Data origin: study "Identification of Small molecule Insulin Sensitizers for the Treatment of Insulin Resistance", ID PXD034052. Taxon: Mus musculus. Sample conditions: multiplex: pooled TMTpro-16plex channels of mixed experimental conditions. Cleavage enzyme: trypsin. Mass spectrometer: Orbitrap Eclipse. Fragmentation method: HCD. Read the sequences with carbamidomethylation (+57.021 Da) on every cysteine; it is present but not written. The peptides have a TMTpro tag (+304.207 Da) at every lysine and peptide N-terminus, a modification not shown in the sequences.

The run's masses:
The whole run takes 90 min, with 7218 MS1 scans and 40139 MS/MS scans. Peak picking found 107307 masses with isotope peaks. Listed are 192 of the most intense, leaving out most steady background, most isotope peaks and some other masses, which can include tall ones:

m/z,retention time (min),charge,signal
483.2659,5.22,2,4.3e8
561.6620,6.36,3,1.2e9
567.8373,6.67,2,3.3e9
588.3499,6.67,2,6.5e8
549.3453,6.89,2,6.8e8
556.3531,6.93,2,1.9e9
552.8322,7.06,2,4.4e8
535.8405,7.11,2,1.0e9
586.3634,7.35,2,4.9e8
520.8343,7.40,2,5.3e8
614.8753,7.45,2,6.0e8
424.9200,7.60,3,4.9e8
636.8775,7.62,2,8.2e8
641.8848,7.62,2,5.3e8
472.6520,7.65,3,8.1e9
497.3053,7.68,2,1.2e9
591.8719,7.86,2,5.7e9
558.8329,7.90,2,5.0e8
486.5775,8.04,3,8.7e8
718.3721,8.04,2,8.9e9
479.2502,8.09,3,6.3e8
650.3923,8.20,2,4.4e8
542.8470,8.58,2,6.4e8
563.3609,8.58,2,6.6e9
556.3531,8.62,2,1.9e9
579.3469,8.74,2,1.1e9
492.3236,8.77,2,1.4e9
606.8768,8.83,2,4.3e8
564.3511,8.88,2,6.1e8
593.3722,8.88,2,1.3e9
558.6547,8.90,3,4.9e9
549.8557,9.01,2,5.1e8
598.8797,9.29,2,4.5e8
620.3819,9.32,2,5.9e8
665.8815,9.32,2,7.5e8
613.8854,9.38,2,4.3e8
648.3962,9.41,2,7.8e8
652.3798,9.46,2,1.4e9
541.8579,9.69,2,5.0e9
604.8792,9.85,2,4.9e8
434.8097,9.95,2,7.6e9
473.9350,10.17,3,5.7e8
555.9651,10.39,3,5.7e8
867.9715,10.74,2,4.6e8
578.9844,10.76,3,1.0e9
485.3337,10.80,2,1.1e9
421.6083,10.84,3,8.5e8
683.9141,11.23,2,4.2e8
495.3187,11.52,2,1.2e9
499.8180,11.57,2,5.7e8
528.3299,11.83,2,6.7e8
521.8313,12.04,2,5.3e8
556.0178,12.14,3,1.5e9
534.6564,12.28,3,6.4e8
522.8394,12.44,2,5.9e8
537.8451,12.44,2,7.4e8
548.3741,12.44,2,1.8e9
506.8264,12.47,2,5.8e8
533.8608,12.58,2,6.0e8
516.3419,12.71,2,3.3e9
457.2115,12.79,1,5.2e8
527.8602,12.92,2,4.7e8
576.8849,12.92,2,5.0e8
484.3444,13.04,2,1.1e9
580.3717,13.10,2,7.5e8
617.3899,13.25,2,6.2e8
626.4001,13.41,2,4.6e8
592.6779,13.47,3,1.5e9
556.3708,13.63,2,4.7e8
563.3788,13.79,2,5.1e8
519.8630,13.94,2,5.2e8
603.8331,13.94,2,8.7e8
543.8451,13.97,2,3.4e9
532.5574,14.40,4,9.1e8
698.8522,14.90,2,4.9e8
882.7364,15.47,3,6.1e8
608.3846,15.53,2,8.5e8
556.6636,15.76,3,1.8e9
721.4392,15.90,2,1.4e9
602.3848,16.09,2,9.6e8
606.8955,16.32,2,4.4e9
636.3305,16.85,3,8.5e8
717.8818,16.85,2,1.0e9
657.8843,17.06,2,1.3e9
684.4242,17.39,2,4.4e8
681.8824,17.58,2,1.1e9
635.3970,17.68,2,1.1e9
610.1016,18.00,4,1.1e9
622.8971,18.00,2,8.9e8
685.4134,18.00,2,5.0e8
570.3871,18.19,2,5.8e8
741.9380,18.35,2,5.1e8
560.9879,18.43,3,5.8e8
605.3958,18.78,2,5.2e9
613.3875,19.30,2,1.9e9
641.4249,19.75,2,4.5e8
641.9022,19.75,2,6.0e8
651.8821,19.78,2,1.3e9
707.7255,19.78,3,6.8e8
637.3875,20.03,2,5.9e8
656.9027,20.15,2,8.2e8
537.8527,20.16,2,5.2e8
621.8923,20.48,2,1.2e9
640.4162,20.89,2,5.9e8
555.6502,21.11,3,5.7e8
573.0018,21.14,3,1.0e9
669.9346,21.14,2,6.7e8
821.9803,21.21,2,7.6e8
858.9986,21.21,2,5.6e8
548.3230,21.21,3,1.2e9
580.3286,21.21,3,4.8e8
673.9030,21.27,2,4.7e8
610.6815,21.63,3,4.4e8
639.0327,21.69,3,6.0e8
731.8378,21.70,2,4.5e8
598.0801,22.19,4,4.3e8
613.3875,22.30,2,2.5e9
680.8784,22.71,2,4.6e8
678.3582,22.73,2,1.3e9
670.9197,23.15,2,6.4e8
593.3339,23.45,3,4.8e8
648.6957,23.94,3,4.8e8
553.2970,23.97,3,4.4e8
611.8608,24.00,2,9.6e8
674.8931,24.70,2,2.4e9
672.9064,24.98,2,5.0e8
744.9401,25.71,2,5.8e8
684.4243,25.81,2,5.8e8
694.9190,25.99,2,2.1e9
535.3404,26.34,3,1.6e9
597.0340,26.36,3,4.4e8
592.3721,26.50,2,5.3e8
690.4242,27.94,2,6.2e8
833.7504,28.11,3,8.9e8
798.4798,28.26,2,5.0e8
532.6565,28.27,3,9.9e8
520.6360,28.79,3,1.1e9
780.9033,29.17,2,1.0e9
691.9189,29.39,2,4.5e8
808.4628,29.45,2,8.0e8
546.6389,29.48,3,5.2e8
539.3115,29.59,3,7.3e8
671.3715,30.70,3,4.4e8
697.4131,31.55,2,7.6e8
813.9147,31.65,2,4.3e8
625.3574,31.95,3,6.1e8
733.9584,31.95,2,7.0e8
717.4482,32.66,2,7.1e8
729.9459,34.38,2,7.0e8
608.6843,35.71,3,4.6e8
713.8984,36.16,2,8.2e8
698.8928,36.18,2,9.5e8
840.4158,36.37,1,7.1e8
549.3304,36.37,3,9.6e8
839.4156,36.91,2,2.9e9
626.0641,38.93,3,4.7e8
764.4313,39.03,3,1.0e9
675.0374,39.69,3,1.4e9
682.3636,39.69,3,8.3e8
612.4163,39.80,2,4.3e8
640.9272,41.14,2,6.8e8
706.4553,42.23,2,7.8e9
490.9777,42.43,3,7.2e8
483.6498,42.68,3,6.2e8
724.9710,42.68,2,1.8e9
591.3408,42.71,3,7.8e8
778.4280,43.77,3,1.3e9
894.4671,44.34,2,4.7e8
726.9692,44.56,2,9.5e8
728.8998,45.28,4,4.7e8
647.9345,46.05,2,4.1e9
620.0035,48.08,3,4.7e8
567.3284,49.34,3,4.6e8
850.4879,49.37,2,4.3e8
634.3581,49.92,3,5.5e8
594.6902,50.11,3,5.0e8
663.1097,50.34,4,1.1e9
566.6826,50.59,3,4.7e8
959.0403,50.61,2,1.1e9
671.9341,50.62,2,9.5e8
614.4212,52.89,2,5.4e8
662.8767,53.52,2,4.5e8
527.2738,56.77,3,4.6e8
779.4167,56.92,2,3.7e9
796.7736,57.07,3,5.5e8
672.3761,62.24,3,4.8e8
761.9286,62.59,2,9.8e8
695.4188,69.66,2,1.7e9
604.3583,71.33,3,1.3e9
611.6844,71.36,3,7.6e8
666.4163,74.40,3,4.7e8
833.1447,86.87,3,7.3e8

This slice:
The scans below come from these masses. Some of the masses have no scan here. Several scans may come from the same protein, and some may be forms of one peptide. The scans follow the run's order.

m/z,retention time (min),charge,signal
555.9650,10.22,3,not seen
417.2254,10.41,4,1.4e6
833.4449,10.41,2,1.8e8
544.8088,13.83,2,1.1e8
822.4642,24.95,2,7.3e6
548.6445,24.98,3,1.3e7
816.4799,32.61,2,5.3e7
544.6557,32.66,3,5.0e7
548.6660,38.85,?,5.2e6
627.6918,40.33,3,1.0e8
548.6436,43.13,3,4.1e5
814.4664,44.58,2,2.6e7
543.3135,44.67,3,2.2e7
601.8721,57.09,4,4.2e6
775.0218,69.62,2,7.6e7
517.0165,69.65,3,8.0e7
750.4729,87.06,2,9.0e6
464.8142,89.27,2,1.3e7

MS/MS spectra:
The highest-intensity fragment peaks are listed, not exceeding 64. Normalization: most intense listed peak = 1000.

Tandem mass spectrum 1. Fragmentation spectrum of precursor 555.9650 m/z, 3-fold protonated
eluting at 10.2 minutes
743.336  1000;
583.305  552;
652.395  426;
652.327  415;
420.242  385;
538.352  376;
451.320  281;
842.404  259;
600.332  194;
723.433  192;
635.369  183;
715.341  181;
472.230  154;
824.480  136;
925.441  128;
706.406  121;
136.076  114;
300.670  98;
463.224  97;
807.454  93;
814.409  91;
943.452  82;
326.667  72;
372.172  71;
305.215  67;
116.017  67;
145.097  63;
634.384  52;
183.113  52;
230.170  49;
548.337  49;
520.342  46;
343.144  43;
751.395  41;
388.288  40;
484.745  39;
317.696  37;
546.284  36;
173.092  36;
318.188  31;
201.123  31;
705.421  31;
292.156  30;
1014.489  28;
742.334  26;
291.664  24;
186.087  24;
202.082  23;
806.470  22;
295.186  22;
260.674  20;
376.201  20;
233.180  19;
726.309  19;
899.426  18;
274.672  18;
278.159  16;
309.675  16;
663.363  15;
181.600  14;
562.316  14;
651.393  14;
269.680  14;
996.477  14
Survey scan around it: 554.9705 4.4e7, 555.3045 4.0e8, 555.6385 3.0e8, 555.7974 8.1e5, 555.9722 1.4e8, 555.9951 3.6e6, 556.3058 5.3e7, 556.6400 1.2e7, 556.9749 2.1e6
Candidates, best first:
* DYCVTANSK (prob. 0.99)
Protein: L-lactate dehydrogenase A chain (Ldha, P06151)
Peaks accounted for:
ion	m/z
imm(Y)	136.076
internal TA-CO	145.097
internal TA	173.092
internal VT-H2O	183.113
internal AN	186.087
internal VT	201.123
internal NS	202.082
y(2)-H2O^2+	260.674
y(2)^2+	269.680
whole tag	305.215
y(3)-H2O^2+	317.696
y(3)-NH3^2+	318.188
b(1)	420.242
y(1)	451.320
y(2)-H2O	520.342
y(2)	538.352
b(2)	583.305
y(3)-H2O	634.384
y(3)-NH3	635.369
y(3)	652.395
y(4)-H2O	705.421
y(4)-NH3	706.406
a(3)	715.341
y(4)	723.433
b(3)	743.336
y(5)-H2O	806.470
y(5)-NH3	807.454
a(4)	814.409
y(5)	824.480
b(4)	842.404
b(5)-H2O	925.441
b(5)	943.452
b(6)-H2O	996.477
b(6)	1014.489

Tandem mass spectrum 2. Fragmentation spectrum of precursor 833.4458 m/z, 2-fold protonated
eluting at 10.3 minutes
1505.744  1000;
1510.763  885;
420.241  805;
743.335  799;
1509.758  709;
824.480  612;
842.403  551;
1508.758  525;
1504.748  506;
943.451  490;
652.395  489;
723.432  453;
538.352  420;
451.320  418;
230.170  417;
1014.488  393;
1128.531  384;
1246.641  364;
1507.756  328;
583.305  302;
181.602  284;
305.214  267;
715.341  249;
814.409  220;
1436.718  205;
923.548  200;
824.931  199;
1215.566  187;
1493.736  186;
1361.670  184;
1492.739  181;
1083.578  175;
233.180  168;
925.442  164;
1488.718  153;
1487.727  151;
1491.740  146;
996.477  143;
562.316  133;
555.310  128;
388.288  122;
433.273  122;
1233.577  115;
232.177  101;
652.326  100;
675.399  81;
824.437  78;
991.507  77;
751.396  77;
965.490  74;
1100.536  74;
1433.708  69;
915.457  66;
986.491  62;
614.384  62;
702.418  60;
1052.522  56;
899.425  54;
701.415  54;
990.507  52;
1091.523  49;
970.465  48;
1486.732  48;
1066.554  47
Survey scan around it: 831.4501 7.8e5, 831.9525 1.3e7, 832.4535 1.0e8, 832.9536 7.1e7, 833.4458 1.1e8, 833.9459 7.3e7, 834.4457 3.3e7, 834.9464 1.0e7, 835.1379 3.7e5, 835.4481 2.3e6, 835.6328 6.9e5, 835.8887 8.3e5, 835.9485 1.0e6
Same neutral mass as scan 1, at another charge and at about the same time. Recurring here: that scan's b(4), b(5), b(6), y(1), y(2), y(3), y(4) and y(5).
Candidates, best first:
* DYCVTANSK (prob. 0.99)
Protein: L-lactate dehydrogenase A chain (Ldha, P06151)
Peaks accounted for:
ion	m/z
whole tag	305.214
b(1)	420.241
y(1)	451.320
y(2)	538.352
a(2)	555.310
b(2)	583.305
y(3)	652.395
a(3)	715.341
y(4)	723.432
b(3)	743.335
a(4)	814.409
prec-H2O^2+	824.437
y(5)	824.480
prec-NH3^2+	824.931
b(4)	842.403
a(5)	915.457
y(6)	923.548
b(5)-H2O	925.442
b(5)	943.451
a(6)	986.491
b(6)-H2O	996.477
b(6)	1014.488
y(7)-NH3	1066.554
y(7)	1083.578
a(7)	1100.536
b(7)	1128.531
b(8)	1215.566
y(8)	1246.641

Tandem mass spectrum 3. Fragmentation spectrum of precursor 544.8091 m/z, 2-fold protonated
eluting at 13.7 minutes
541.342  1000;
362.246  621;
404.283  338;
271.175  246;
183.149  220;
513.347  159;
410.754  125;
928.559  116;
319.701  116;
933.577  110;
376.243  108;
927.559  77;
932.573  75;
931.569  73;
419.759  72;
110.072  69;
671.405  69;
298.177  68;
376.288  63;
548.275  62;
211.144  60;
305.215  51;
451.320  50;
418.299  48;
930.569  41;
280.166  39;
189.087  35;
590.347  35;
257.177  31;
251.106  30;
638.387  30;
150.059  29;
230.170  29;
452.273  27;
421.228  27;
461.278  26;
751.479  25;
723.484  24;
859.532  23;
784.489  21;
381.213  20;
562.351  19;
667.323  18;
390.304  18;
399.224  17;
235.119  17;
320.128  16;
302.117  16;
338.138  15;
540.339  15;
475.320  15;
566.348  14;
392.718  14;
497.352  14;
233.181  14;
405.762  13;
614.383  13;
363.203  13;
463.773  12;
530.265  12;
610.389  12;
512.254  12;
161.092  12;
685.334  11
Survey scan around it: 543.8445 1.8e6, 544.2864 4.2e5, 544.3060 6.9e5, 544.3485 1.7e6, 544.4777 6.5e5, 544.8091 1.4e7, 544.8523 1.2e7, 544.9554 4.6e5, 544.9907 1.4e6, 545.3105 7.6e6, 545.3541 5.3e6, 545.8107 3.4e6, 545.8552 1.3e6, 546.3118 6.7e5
Candidates, best first:
* VHPISTM (prob. 0.99)
Protein: L-lactate dehydrogenase A chain (Ldha, P06151)
Peaks accounted for:
ion	m/z
imm(H)	110.072
y(1)	150.059
internal ST-CO	161.092
internal PI-CO	183.149
internal ST	189.087
internal PI	211.144
internal HP	235.119
y(2)	251.106
internal PIS-H2O	280.166
internal PIS	298.177
whole tag	305.215
y(3)-H2O	320.128
y(3)	338.138
b(4)^2+	376.243
a(1)	376.288
internal PIST	399.224
b(1)	404.283
b(5)-H2O^2+	410.754
b(5)^2+	419.759
b(6)-H2O^2+	461.278
a(2)	513.347
y(5)-H2O	530.265
b(2)	541.342
y(5)	548.275
y(6)-H2O	667.323
y(6)	685.334
a(4)	723.484
b(4)	751.479

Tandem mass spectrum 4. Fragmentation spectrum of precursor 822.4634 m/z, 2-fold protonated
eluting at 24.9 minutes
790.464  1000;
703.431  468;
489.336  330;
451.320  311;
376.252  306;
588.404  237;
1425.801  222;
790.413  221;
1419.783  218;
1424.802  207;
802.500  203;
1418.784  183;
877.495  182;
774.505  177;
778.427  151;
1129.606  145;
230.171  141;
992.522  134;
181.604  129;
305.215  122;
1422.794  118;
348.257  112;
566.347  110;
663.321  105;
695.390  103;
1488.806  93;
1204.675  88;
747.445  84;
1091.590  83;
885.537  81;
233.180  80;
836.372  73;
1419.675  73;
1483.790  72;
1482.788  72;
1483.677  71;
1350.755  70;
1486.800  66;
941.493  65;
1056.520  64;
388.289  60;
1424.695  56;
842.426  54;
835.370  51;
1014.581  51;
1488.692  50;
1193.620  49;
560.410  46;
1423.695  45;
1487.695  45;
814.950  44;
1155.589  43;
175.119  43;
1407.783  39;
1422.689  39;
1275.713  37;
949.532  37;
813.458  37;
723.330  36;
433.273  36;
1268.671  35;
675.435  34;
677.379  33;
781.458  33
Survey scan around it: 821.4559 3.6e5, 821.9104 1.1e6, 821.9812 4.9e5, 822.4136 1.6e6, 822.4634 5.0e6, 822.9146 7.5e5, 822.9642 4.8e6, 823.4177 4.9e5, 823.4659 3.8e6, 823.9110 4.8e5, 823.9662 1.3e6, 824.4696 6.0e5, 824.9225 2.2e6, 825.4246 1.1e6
Candidates, best first:
* ALVDVM[Oxidation]EDK (prob. 0.99)
Protein: L-lactate dehydrogenase A chain (Ldha, P06151)
Peaks accounted for:
ion	m/z
whole tag	305.215
a(1)	348.257
b(1)	376.252
y(1)	451.320
b(2)	489.336
a(3)	560.410
y(2)	566.347
b(3)	588.404
a(4)	675.435
y(3)-H2O	677.379
y(3)	695.390
b(4)	703.431
a(5)	774.505
y(4)-CH4SO	778.427
prec-CH4SO^2+	790.464
b(5)	802.500
prec-H2O^2+	813.458
y(4)	842.426
y(5)-CH4SO	877.495
b(6)-CH4SO	885.537
y(5)	941.493
b(6)	949.532
y(6)-CH4SO	992.522
b(7)-CH4SO	1014.581
y(6)	1056.520
y(7)-CH4SO	1091.590
b(8)-CH4SO	1129.606
y(7)	1155.589
y(8)-CH4SO	1204.675
y(8)	1268.671

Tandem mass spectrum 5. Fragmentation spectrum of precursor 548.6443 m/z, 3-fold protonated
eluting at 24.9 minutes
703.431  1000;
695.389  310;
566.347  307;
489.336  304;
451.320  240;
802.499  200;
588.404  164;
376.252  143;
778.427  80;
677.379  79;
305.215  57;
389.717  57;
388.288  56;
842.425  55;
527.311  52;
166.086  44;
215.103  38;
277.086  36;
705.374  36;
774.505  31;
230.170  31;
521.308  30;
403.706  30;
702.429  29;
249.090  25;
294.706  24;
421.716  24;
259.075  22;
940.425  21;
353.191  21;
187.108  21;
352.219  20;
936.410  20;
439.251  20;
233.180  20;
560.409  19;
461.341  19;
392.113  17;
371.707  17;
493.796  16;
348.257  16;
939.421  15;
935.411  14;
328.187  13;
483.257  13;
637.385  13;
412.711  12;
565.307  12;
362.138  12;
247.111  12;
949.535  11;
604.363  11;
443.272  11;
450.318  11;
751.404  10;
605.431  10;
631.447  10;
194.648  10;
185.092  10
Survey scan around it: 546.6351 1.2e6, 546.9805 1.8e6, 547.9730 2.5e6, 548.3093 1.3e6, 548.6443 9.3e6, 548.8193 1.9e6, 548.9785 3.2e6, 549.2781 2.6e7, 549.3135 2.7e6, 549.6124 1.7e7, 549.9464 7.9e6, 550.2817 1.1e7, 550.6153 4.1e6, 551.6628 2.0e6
The same neutral mass as scan 4, in a different charge state and at about the same time. Shared peaks include that scan's b(3), b(4), b(5), b(6), y(1), y(2), y(3) and y(4).
Candidates, best first:
* ALVDVM[Oxidation]EDK (prob. 0.99)
Protein: L-lactate dehydrogenase A chain (Ldha, P06151)
Peaks accounted for:
ion	m/z
internal VD-CO	187.108
internal VD	215.103
internal VM[Oxidation]	247.111
internal M[Oxidation]E-CO	249.090
internal M[Oxidation]E-H2O	259.075
internal M[Oxidation]E	277.086
whole tag	305.215
internal LVD	328.187
a(1)	348.257
internal DVM[Oxidation]	362.138
b(1)	376.252
y(4)-CH4SO^2+	389.717
internal M[Oxidation]ED	392.113
y(4)-H2O^2+	412.711
y(4)^2+	421.716
y(1)	451.320
a(2)	461.341
b(2)	489.336
prec-CH4SO^3+	527.311
a(3)	560.409
y(2)	566.347
b(3)	588.404
y(3)-H2O	677.379
y(3)	695.389
b(4)	703.431
a(5)	774.505
y(4)-CH4SO	778.427
b(5)	802.499
y(4)	842.425
b(6)	949.535

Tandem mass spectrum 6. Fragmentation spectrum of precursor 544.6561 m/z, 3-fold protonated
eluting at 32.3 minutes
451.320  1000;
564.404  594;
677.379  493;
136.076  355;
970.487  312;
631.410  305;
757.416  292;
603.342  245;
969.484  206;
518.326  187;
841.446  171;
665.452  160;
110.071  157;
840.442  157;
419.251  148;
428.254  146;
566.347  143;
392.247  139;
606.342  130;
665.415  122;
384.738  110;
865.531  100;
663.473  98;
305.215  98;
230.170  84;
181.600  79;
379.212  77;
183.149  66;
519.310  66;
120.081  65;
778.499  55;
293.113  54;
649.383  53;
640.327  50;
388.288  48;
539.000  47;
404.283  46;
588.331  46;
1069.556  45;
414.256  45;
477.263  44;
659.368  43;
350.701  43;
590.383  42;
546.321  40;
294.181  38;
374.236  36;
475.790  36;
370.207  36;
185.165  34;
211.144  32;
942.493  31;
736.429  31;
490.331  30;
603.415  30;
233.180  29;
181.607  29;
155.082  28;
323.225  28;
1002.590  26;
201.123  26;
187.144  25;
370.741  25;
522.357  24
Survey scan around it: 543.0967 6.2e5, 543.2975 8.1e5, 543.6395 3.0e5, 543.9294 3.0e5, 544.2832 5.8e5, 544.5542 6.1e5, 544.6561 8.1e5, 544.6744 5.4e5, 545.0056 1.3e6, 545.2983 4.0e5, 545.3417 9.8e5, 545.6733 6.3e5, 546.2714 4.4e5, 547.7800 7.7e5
Candidates, best first:
* VDSAYEVIK (prob. 0.99)
Protein: L-lactate dehydrogenase A chain (Ldha, P06151) (or a close relative)
Peaks accounted for:
ion	m/z
imm(Y)	136.076
internal YE	293.113
whole tag	305.215
b(1)	404.283
y(1)	451.320
b(2)	519.310
y(2)	564.404
b(3)-H2O	588.331
b(3)	606.342
a(4)	649.383
b(4)-H2O	659.368
y(3)	663.473
b(4)	677.379
b(5)	840.442
b(6)	969.484

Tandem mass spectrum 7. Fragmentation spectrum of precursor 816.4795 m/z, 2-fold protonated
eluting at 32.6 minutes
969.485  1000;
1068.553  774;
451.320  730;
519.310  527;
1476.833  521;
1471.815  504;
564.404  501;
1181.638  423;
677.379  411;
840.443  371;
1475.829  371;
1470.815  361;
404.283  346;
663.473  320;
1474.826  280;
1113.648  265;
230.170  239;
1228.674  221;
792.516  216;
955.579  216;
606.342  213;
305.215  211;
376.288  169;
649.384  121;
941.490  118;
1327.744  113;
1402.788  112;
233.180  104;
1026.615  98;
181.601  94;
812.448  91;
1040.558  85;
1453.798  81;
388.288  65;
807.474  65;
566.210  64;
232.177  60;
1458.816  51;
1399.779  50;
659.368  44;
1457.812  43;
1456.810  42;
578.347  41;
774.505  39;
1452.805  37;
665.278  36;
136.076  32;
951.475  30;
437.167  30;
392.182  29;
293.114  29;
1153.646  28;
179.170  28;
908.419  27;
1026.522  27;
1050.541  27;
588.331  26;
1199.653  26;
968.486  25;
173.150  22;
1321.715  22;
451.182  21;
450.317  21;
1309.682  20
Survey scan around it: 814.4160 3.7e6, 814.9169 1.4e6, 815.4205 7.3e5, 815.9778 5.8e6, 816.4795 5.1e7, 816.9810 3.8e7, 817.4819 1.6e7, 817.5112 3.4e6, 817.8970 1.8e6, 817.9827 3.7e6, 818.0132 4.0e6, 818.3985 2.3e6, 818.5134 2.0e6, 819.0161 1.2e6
Same neutral mass as scan 6, at another charge and at about the same time. The peaks in common include scan 6's b(2), b(3), b(4), b(5), b(6), y(1), y(2) and y(3).
Candidates, best first:
* VDSAYEVIK (prob. 0.99)
Protein: L-lactate dehydrogenase A chain (Ldha, P06151) (or a close relative)
Peaks accounted for:
ion	m/z
imm(Y)	136.076
internal YE	293.114
whole tag	305.215
a(1)	376.288
internal YEV	392.182
b(1)	404.283
internal DSAY	437.167
internal SAYE	451.182
y(1)	451.320
b(2)	519.310
y(2)	564.404
a(3)	578.347
b(3)-H2O	588.331
b(3)	606.342
a(4)	649.384
b(4)-H2O	659.368
y(3)	663.473
b(4)	677.379
y(4)-H2O	774.505
y(4)	792.516
prec-H2O^2+	807.474
a(5)	812.448
b(5)	840.443
a(6)	941.490
b(6)-H2O	951.475
y(5)	955.579
b(6)	969.485
y(6)	1026.615
a(7)	1040.558
b(7)-H2O	1050.541
b(7)	1068.553
y(7)	1113.648
a(8)	1153.646
b(8)	1181.638
y(8)	1228.674

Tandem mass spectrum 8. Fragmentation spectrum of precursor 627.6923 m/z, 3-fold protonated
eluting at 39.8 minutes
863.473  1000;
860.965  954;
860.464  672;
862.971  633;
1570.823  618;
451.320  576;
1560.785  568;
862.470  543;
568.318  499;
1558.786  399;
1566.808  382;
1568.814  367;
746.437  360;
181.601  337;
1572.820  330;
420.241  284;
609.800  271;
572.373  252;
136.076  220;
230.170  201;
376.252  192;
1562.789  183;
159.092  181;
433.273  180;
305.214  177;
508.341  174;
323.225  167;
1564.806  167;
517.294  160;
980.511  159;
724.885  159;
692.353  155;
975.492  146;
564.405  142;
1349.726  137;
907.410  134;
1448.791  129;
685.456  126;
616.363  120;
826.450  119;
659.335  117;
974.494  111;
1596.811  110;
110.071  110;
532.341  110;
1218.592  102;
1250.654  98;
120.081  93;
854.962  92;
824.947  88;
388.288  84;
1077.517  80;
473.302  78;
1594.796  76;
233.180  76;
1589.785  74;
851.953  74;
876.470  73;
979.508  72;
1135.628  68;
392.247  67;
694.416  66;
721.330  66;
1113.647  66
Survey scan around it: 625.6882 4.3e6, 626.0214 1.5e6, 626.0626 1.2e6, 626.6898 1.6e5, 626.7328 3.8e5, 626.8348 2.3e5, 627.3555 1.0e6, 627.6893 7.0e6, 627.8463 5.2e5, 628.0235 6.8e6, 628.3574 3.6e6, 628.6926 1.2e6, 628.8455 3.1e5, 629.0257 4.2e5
Candidates, best first: unassigned

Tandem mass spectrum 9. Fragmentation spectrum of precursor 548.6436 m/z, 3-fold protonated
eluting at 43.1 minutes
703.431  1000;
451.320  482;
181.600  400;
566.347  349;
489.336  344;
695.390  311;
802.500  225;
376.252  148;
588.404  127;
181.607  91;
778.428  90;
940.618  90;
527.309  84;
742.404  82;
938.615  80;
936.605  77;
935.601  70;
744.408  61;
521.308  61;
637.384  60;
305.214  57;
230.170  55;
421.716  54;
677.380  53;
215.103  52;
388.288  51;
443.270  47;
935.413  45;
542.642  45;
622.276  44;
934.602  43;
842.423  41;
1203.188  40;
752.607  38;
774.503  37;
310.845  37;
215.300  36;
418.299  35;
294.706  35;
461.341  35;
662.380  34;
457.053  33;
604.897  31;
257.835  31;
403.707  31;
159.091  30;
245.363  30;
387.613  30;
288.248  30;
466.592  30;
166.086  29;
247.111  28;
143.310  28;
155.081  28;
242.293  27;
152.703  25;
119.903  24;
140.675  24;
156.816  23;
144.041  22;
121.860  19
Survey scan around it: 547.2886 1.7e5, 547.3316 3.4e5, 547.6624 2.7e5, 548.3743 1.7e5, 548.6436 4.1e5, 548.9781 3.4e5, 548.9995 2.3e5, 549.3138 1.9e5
The same precursor as scan 5, but 18 min later. Recurring here: that scan's b(3), b(4), b(5), y(1), y(2), y(3), y(4) and y(4)^2+.
Candidates, best first:
* ALVDVM[Oxidation]EDK (prob. 0.99)
Protein: L-lactate dehydrogenase A chain (Ldha, P06151)
Peaks accounted for:
ion	m/z
internal VD	215.103
internal VM[Oxidation]	247.111
whole tag	305.214
b(1)	376.252
y(4)^2+	421.716
y(1)	451.320
a(2)	461.341
b(2)	489.336
prec-CH4SO^3+	527.309
prec-H2O^3+	542.642
y(2)	566.347
b(3)	588.404
y(3)-H2O	677.380
y(3)	695.390
b(4)	703.431
a(5)	774.503
y(4)-CH4SO	778.428
b(5)	802.500
y(4)	842.423

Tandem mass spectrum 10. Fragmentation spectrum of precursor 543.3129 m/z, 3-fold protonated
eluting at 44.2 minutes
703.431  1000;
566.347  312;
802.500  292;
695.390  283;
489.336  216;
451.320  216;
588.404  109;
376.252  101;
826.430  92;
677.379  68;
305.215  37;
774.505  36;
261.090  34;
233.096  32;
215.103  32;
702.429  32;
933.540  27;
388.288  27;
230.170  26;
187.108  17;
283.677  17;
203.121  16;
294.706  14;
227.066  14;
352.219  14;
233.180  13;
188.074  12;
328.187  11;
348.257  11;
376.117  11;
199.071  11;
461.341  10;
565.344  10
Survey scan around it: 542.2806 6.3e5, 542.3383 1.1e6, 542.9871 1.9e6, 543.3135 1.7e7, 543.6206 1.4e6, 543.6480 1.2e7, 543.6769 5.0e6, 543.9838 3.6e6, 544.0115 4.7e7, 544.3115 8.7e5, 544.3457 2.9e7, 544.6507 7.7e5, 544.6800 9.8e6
Compared with scan 9, this peptide measures about 15.99 Da lighter. The peaks in common include that scan's b(1), b(2), b(3), b(4), b(5), y(1), y(2) and y(3). Shifted by that mass: that scan's y(4) to 826.430.
Candidates, best first:
* ALVDVMEDK (prob. 0.99)
Protein: L-lactate dehydrogenase A chain (Ldha, P06151)
Peaks accounted for:
ion	m/z
internal VD-CO	187.108
internal VD	215.103
internal ME-CO	233.096
internal ME	261.090
y(2)^2+	283.677
whole tag	305.215
internal LVD	328.187
a(1)	348.257
internal MED	376.117
b(1)	376.252
y(1)	451.320
a(2)	461.341
b(2)	489.336
y(2)	566.347
b(3)	588.404
y(3)-H2O	677.379
y(3)	695.390
b(4)	703.431
a(5)	774.505
b(5)	802.500
y(4)	826.430
b(6)	933.540

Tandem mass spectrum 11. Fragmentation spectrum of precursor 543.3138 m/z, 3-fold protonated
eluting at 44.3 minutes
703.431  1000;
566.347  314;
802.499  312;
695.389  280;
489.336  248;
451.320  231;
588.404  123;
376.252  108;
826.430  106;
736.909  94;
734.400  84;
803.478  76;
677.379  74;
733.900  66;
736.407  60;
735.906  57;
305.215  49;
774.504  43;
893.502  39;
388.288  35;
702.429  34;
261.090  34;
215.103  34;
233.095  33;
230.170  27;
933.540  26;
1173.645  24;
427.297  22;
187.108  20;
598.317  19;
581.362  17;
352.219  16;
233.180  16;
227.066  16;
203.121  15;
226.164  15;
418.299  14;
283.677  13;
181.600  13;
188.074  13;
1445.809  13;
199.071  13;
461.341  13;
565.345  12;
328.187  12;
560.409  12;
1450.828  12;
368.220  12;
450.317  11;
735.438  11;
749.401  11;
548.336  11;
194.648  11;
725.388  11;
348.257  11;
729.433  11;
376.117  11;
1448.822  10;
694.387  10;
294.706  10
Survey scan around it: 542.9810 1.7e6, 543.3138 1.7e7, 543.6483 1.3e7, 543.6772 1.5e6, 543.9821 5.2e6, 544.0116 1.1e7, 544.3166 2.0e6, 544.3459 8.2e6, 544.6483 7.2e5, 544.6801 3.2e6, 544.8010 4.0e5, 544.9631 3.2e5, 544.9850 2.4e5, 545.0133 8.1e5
The same precursor as scan 10 and at about the same time. The peaks in common include scan 10's b(4), b(5), b(6), y(1), y(2), y(2)^2+, y(3) and y(4).
Candidates, best first:
* ALVDVMEDK (prob. 0.99)
Protein: L-lactate dehydrogenase A chain (Ldha, P06151)
Peaks accounted for:
ion	m/z
internal VD-CO	187.108
internal VD	215.103
y(1)^2+	226.164
internal ME-CO	233.095
internal ME	261.090
y(2)^2+	283.677
whole tag	305.215
internal LVD	328.187
a(1)	348.257
internal MED	376.117
b(1)	376.252
y(1)	451.320
a(2)	461.341
b(2)	489.336
y(2)-H2O	548.336
a(3)	560.409
y(2)	566.347
b(3)	588.404
y(3)-H2O	677.379
y(3)	695.389
b(4)	703.431
a(5)	774.504
b(5)	802.499
y(4)	826.430
b(6)	933.540

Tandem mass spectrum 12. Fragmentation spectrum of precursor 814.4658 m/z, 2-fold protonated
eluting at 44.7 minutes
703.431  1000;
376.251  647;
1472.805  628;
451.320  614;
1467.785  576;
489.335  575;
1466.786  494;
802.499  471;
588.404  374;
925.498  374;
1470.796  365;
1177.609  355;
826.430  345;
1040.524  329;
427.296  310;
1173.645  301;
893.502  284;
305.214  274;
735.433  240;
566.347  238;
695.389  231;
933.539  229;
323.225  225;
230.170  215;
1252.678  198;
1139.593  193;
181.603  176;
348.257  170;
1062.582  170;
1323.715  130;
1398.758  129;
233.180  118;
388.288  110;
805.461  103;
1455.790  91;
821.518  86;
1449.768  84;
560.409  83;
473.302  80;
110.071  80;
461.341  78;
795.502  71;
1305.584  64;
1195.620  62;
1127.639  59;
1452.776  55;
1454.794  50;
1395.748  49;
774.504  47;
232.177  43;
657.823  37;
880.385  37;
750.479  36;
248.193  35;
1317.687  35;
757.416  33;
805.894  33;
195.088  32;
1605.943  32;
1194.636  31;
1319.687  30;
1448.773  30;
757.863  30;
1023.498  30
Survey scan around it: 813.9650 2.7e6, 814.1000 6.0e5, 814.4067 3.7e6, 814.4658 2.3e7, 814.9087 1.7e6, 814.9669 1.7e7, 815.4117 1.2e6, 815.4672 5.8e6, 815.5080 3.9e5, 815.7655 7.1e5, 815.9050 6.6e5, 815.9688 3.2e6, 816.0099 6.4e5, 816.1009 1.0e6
Same neutral mass as scan 10, in a different charge state and at about the same time. The peaks in common include that scan's b(3), b(4), b(5), b(6), y(1), y(2), y(3) and y(4).
Candidates, best first:
* ALVDVMEDK (prob. 0.99)
Protein: L-lactate dehydrogenase A chain (Ldha, P06151)
Peaks accounted for:
ion	m/z
whole tag	305.214
a(1)	348.257
b(1)	376.251
y(1)	451.320
a(2)	461.341
b(2)	489.335
a(3)	560.409
y(2)	566.347
b(3)	588.404
y(3)	695.389
b(4)	703.431
a(5)	774.504
b(5)	802.499
prec-H2O^2+	805.461
y(4)	826.430
y(5)	925.498
b(6)	933.539
y(6)-NH3	1023.498
y(6)	1040.524
b(7)	1062.582
y(7)	1139.593
b(8)	1177.609
y(8)	1252.678

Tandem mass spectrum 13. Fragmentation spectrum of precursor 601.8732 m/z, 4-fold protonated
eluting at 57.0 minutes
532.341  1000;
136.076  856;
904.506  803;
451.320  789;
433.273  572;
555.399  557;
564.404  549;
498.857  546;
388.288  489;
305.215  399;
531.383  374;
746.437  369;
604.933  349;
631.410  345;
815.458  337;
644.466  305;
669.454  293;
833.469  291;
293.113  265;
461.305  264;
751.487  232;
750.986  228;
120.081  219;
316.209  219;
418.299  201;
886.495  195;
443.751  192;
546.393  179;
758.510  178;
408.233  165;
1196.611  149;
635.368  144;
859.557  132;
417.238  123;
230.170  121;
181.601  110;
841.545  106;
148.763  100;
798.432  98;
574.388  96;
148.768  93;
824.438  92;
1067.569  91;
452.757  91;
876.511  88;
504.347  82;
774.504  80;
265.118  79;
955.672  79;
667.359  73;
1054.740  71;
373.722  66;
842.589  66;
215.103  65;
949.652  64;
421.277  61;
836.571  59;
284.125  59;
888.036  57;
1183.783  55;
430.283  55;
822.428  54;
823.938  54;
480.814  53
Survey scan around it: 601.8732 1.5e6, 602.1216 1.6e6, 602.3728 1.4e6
Candidates, best first:
* QVVDSAYEVIKLK (prob. 0.99)
Protein: L-lactate dehydrogenase A chain (Ldha, P06151)
Peaks accounted for:
ion	m/z
imm(Y)	136.076
internal VD	215.103
internal YE-CO	265.118
internal YE	293.113
whole tag	305.215
b(1)	433.273
y(1)	451.320
y(3)^2+	498.857
a(2)	504.347
b(2)	532.341
y(2)-H2O	546.393
y(4)^2+	555.399
y(2)	564.404
y(5)^2+	604.933
b(3)	631.410
y(6)^2+	669.454
b(4)	746.437
y(7)^2+	750.986
y(7)^2+ M+1	751.487
internal EVIK	774.504
b(5)-H2O	815.458
b(5)	833.469
a(6)	876.511
b(6)-H2O	886.495
b(6)	904.506
b(7)	1067.569
b(8)	1196.611

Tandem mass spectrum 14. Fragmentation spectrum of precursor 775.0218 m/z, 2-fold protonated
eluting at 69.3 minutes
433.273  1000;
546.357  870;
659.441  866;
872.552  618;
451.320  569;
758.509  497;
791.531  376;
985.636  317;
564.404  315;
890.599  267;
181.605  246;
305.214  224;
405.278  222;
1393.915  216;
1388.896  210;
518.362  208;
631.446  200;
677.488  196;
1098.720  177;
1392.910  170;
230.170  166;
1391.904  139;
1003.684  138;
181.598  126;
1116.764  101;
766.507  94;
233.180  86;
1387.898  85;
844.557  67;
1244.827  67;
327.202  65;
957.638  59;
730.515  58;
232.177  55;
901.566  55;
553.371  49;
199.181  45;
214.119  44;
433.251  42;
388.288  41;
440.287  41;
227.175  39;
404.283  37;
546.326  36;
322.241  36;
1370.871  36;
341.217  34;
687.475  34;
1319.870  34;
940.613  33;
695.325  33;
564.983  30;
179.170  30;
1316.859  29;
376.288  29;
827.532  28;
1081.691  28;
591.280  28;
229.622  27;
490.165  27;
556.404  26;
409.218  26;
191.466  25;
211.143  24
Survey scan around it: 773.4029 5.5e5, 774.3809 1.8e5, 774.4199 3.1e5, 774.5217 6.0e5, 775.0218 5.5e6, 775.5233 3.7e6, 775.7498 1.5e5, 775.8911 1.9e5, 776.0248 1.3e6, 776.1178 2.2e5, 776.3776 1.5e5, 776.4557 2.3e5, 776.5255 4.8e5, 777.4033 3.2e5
Candidates, best first:
* QLIVNLLK (prob. 0.99)
Protein: L-lactate dehydrogenase A chain (Ldha, P06151)
Peaks accounted for:
ion	m/z
internal LI-CO	199.181
internal VN	214.119
internal LI	227.175
whole tag	305.214
internal IVN	327.202
internal NLL	341.217
a(1)	405.278
b(1)	433.273
internal LIVN	440.287
y(1)	451.320
a(2)	518.362
b(2)	546.357
y(2)	564.404
a(3)	631.446
b(3)	659.441
y(3)	677.488
a(4)	730.515
b(4)	758.509
prec-NH3^2+	766.507
y(4)	791.531
a(5)	844.557
b(5)	872.552
y(5)	890.599
a(6)	957.638
b(6)	985.636
y(6)	1003.684
b(7)-NH3	1081.691
b(7)	1098.720
y(7)	1116.764

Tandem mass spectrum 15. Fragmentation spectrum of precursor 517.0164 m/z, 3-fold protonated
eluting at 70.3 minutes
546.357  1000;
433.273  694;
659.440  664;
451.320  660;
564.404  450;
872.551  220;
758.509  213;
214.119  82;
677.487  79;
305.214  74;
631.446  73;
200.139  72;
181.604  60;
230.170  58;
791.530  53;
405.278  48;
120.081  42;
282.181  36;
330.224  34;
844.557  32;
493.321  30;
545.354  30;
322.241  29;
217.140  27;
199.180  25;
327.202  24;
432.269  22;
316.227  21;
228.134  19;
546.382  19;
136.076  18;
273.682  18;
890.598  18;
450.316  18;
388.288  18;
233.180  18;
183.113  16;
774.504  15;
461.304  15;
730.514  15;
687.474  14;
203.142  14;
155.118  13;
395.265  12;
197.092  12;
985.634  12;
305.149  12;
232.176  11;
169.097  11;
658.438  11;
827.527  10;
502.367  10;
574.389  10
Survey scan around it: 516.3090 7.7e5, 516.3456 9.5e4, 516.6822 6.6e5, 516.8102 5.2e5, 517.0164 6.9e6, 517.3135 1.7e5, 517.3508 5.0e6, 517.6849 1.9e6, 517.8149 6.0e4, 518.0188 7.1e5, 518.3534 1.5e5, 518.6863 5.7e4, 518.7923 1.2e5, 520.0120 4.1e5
Same neutral mass as scan 14, in a different charge state. Recurring here: scan 14's b(4), b(5), b(6), y(1), y(2), y(3), y(4) and y(5).
Candidates, best first:
* QLIVNLLK (prob. 0.99)
Protein: L-lactate dehydrogenase A chain (Ldha, P06151)
Peaks accounted for:
ion	m/z
internal NL-CO	200.139
internal VN	214.119
internal NL	228.134
whole tag	305.214
internal IVN	327.202
a(1)	405.278
b(1)	433.273
y(1)	451.320
b(2)	546.357
y(2)	564.404
a(3)	631.446
b(3)	659.440
y(3)	677.487
a(4)	730.514
b(4)	758.509
y(4)-NH3	774.504
y(4)	791.530
a(5)	844.557
b(5)	872.551
y(5)	890.598
b(6)	985.634

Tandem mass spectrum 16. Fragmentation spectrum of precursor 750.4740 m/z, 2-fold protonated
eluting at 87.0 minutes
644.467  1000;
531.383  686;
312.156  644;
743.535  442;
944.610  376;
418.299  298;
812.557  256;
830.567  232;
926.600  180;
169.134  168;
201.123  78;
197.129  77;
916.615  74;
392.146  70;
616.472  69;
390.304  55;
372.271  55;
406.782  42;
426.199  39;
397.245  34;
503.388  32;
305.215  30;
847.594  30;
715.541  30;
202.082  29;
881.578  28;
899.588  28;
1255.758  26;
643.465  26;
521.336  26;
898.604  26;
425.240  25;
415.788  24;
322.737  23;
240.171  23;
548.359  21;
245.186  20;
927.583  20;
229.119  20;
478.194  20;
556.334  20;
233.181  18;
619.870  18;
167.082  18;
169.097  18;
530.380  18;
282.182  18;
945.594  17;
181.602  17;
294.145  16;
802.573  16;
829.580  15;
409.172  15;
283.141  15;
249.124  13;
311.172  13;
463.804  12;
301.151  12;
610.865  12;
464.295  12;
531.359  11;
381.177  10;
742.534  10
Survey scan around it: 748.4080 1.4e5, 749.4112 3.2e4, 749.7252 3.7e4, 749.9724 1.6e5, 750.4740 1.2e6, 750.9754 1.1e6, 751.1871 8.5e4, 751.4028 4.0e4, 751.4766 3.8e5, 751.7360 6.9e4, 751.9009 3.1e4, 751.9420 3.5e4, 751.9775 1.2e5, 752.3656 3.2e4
Candidates, best first:
* LLIVSNPVDIL (prob. 0.99)
Protein: L-lactate dehydrogenase A chain (Ldha, P06151)
Peaks accounted for:
ion	m/z
internal PV-CO	169.134
internal PV	197.129
internal DI-CO	201.123
internal SN	202.082
internal DI	229.119
y(2)	245.186
internal VSN-H2O	283.141
internal VSN	301.151
whole tag	305.215
internal NPV	311.172
internal PVD	312.156
a(1)	390.304
b(1)	418.299
internal PVDI	425.240
internal NPVD	426.199
a(2)	503.388
b(2)	531.383
y(5)	556.334
a(3)	616.472
b(3)	644.467
a(4)	715.541
b(4)	743.535
a(5)	802.573
b(5)-H2O	812.557
b(5)	830.567
a(6)	916.615
b(6)-H2O	926.600
b(6)-NH3	927.583
b(6)	944.610
b(9)	1255.758

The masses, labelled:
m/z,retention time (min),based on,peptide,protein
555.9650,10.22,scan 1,DYCVTANSK,Ldha
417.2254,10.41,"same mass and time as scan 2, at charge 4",DYCVTANSK,Ldha
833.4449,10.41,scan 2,DYCVTANSK,Ldha
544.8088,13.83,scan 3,VHPISTM,Ldha
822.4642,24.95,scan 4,ALVDVM[Oxidation]EDK,Ldha
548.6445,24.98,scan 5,ALVDVM[Oxidation]EDK,Ldha
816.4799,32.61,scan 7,VDSAYEVIK,Ldha (or a close relative)
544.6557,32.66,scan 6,VDSAYEVIK,Ldha (or a close relative)
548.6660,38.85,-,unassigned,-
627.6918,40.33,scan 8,unassigned,-
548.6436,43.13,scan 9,ALVDVM[Oxidation]EDK,Ldha
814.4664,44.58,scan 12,ALVDVMEDK,Ldha
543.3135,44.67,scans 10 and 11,ALVDVMEDK,Ldha
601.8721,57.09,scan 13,QVVDSAYEVIKLK,Ldha
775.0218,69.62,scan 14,QLIVNLLK,Ldha
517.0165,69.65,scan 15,QLIVNLLK,Ldha
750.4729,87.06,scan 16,LLIVSNPVDIL,Ldha
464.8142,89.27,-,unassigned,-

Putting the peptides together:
- Scans 1, 2, 3, 4, 5, 6, 7, 9, 10, 11, 12, 13, 14, 15 and 16: 7 peptides of L-lactate dehydrogenase A chain (Ldha, P06151). These scans cover residues 7-14, 49-57, 82-90, 133-143, 233-245 and 270-276 of its 332 residues. 1 of the peptides could also come from a close relative.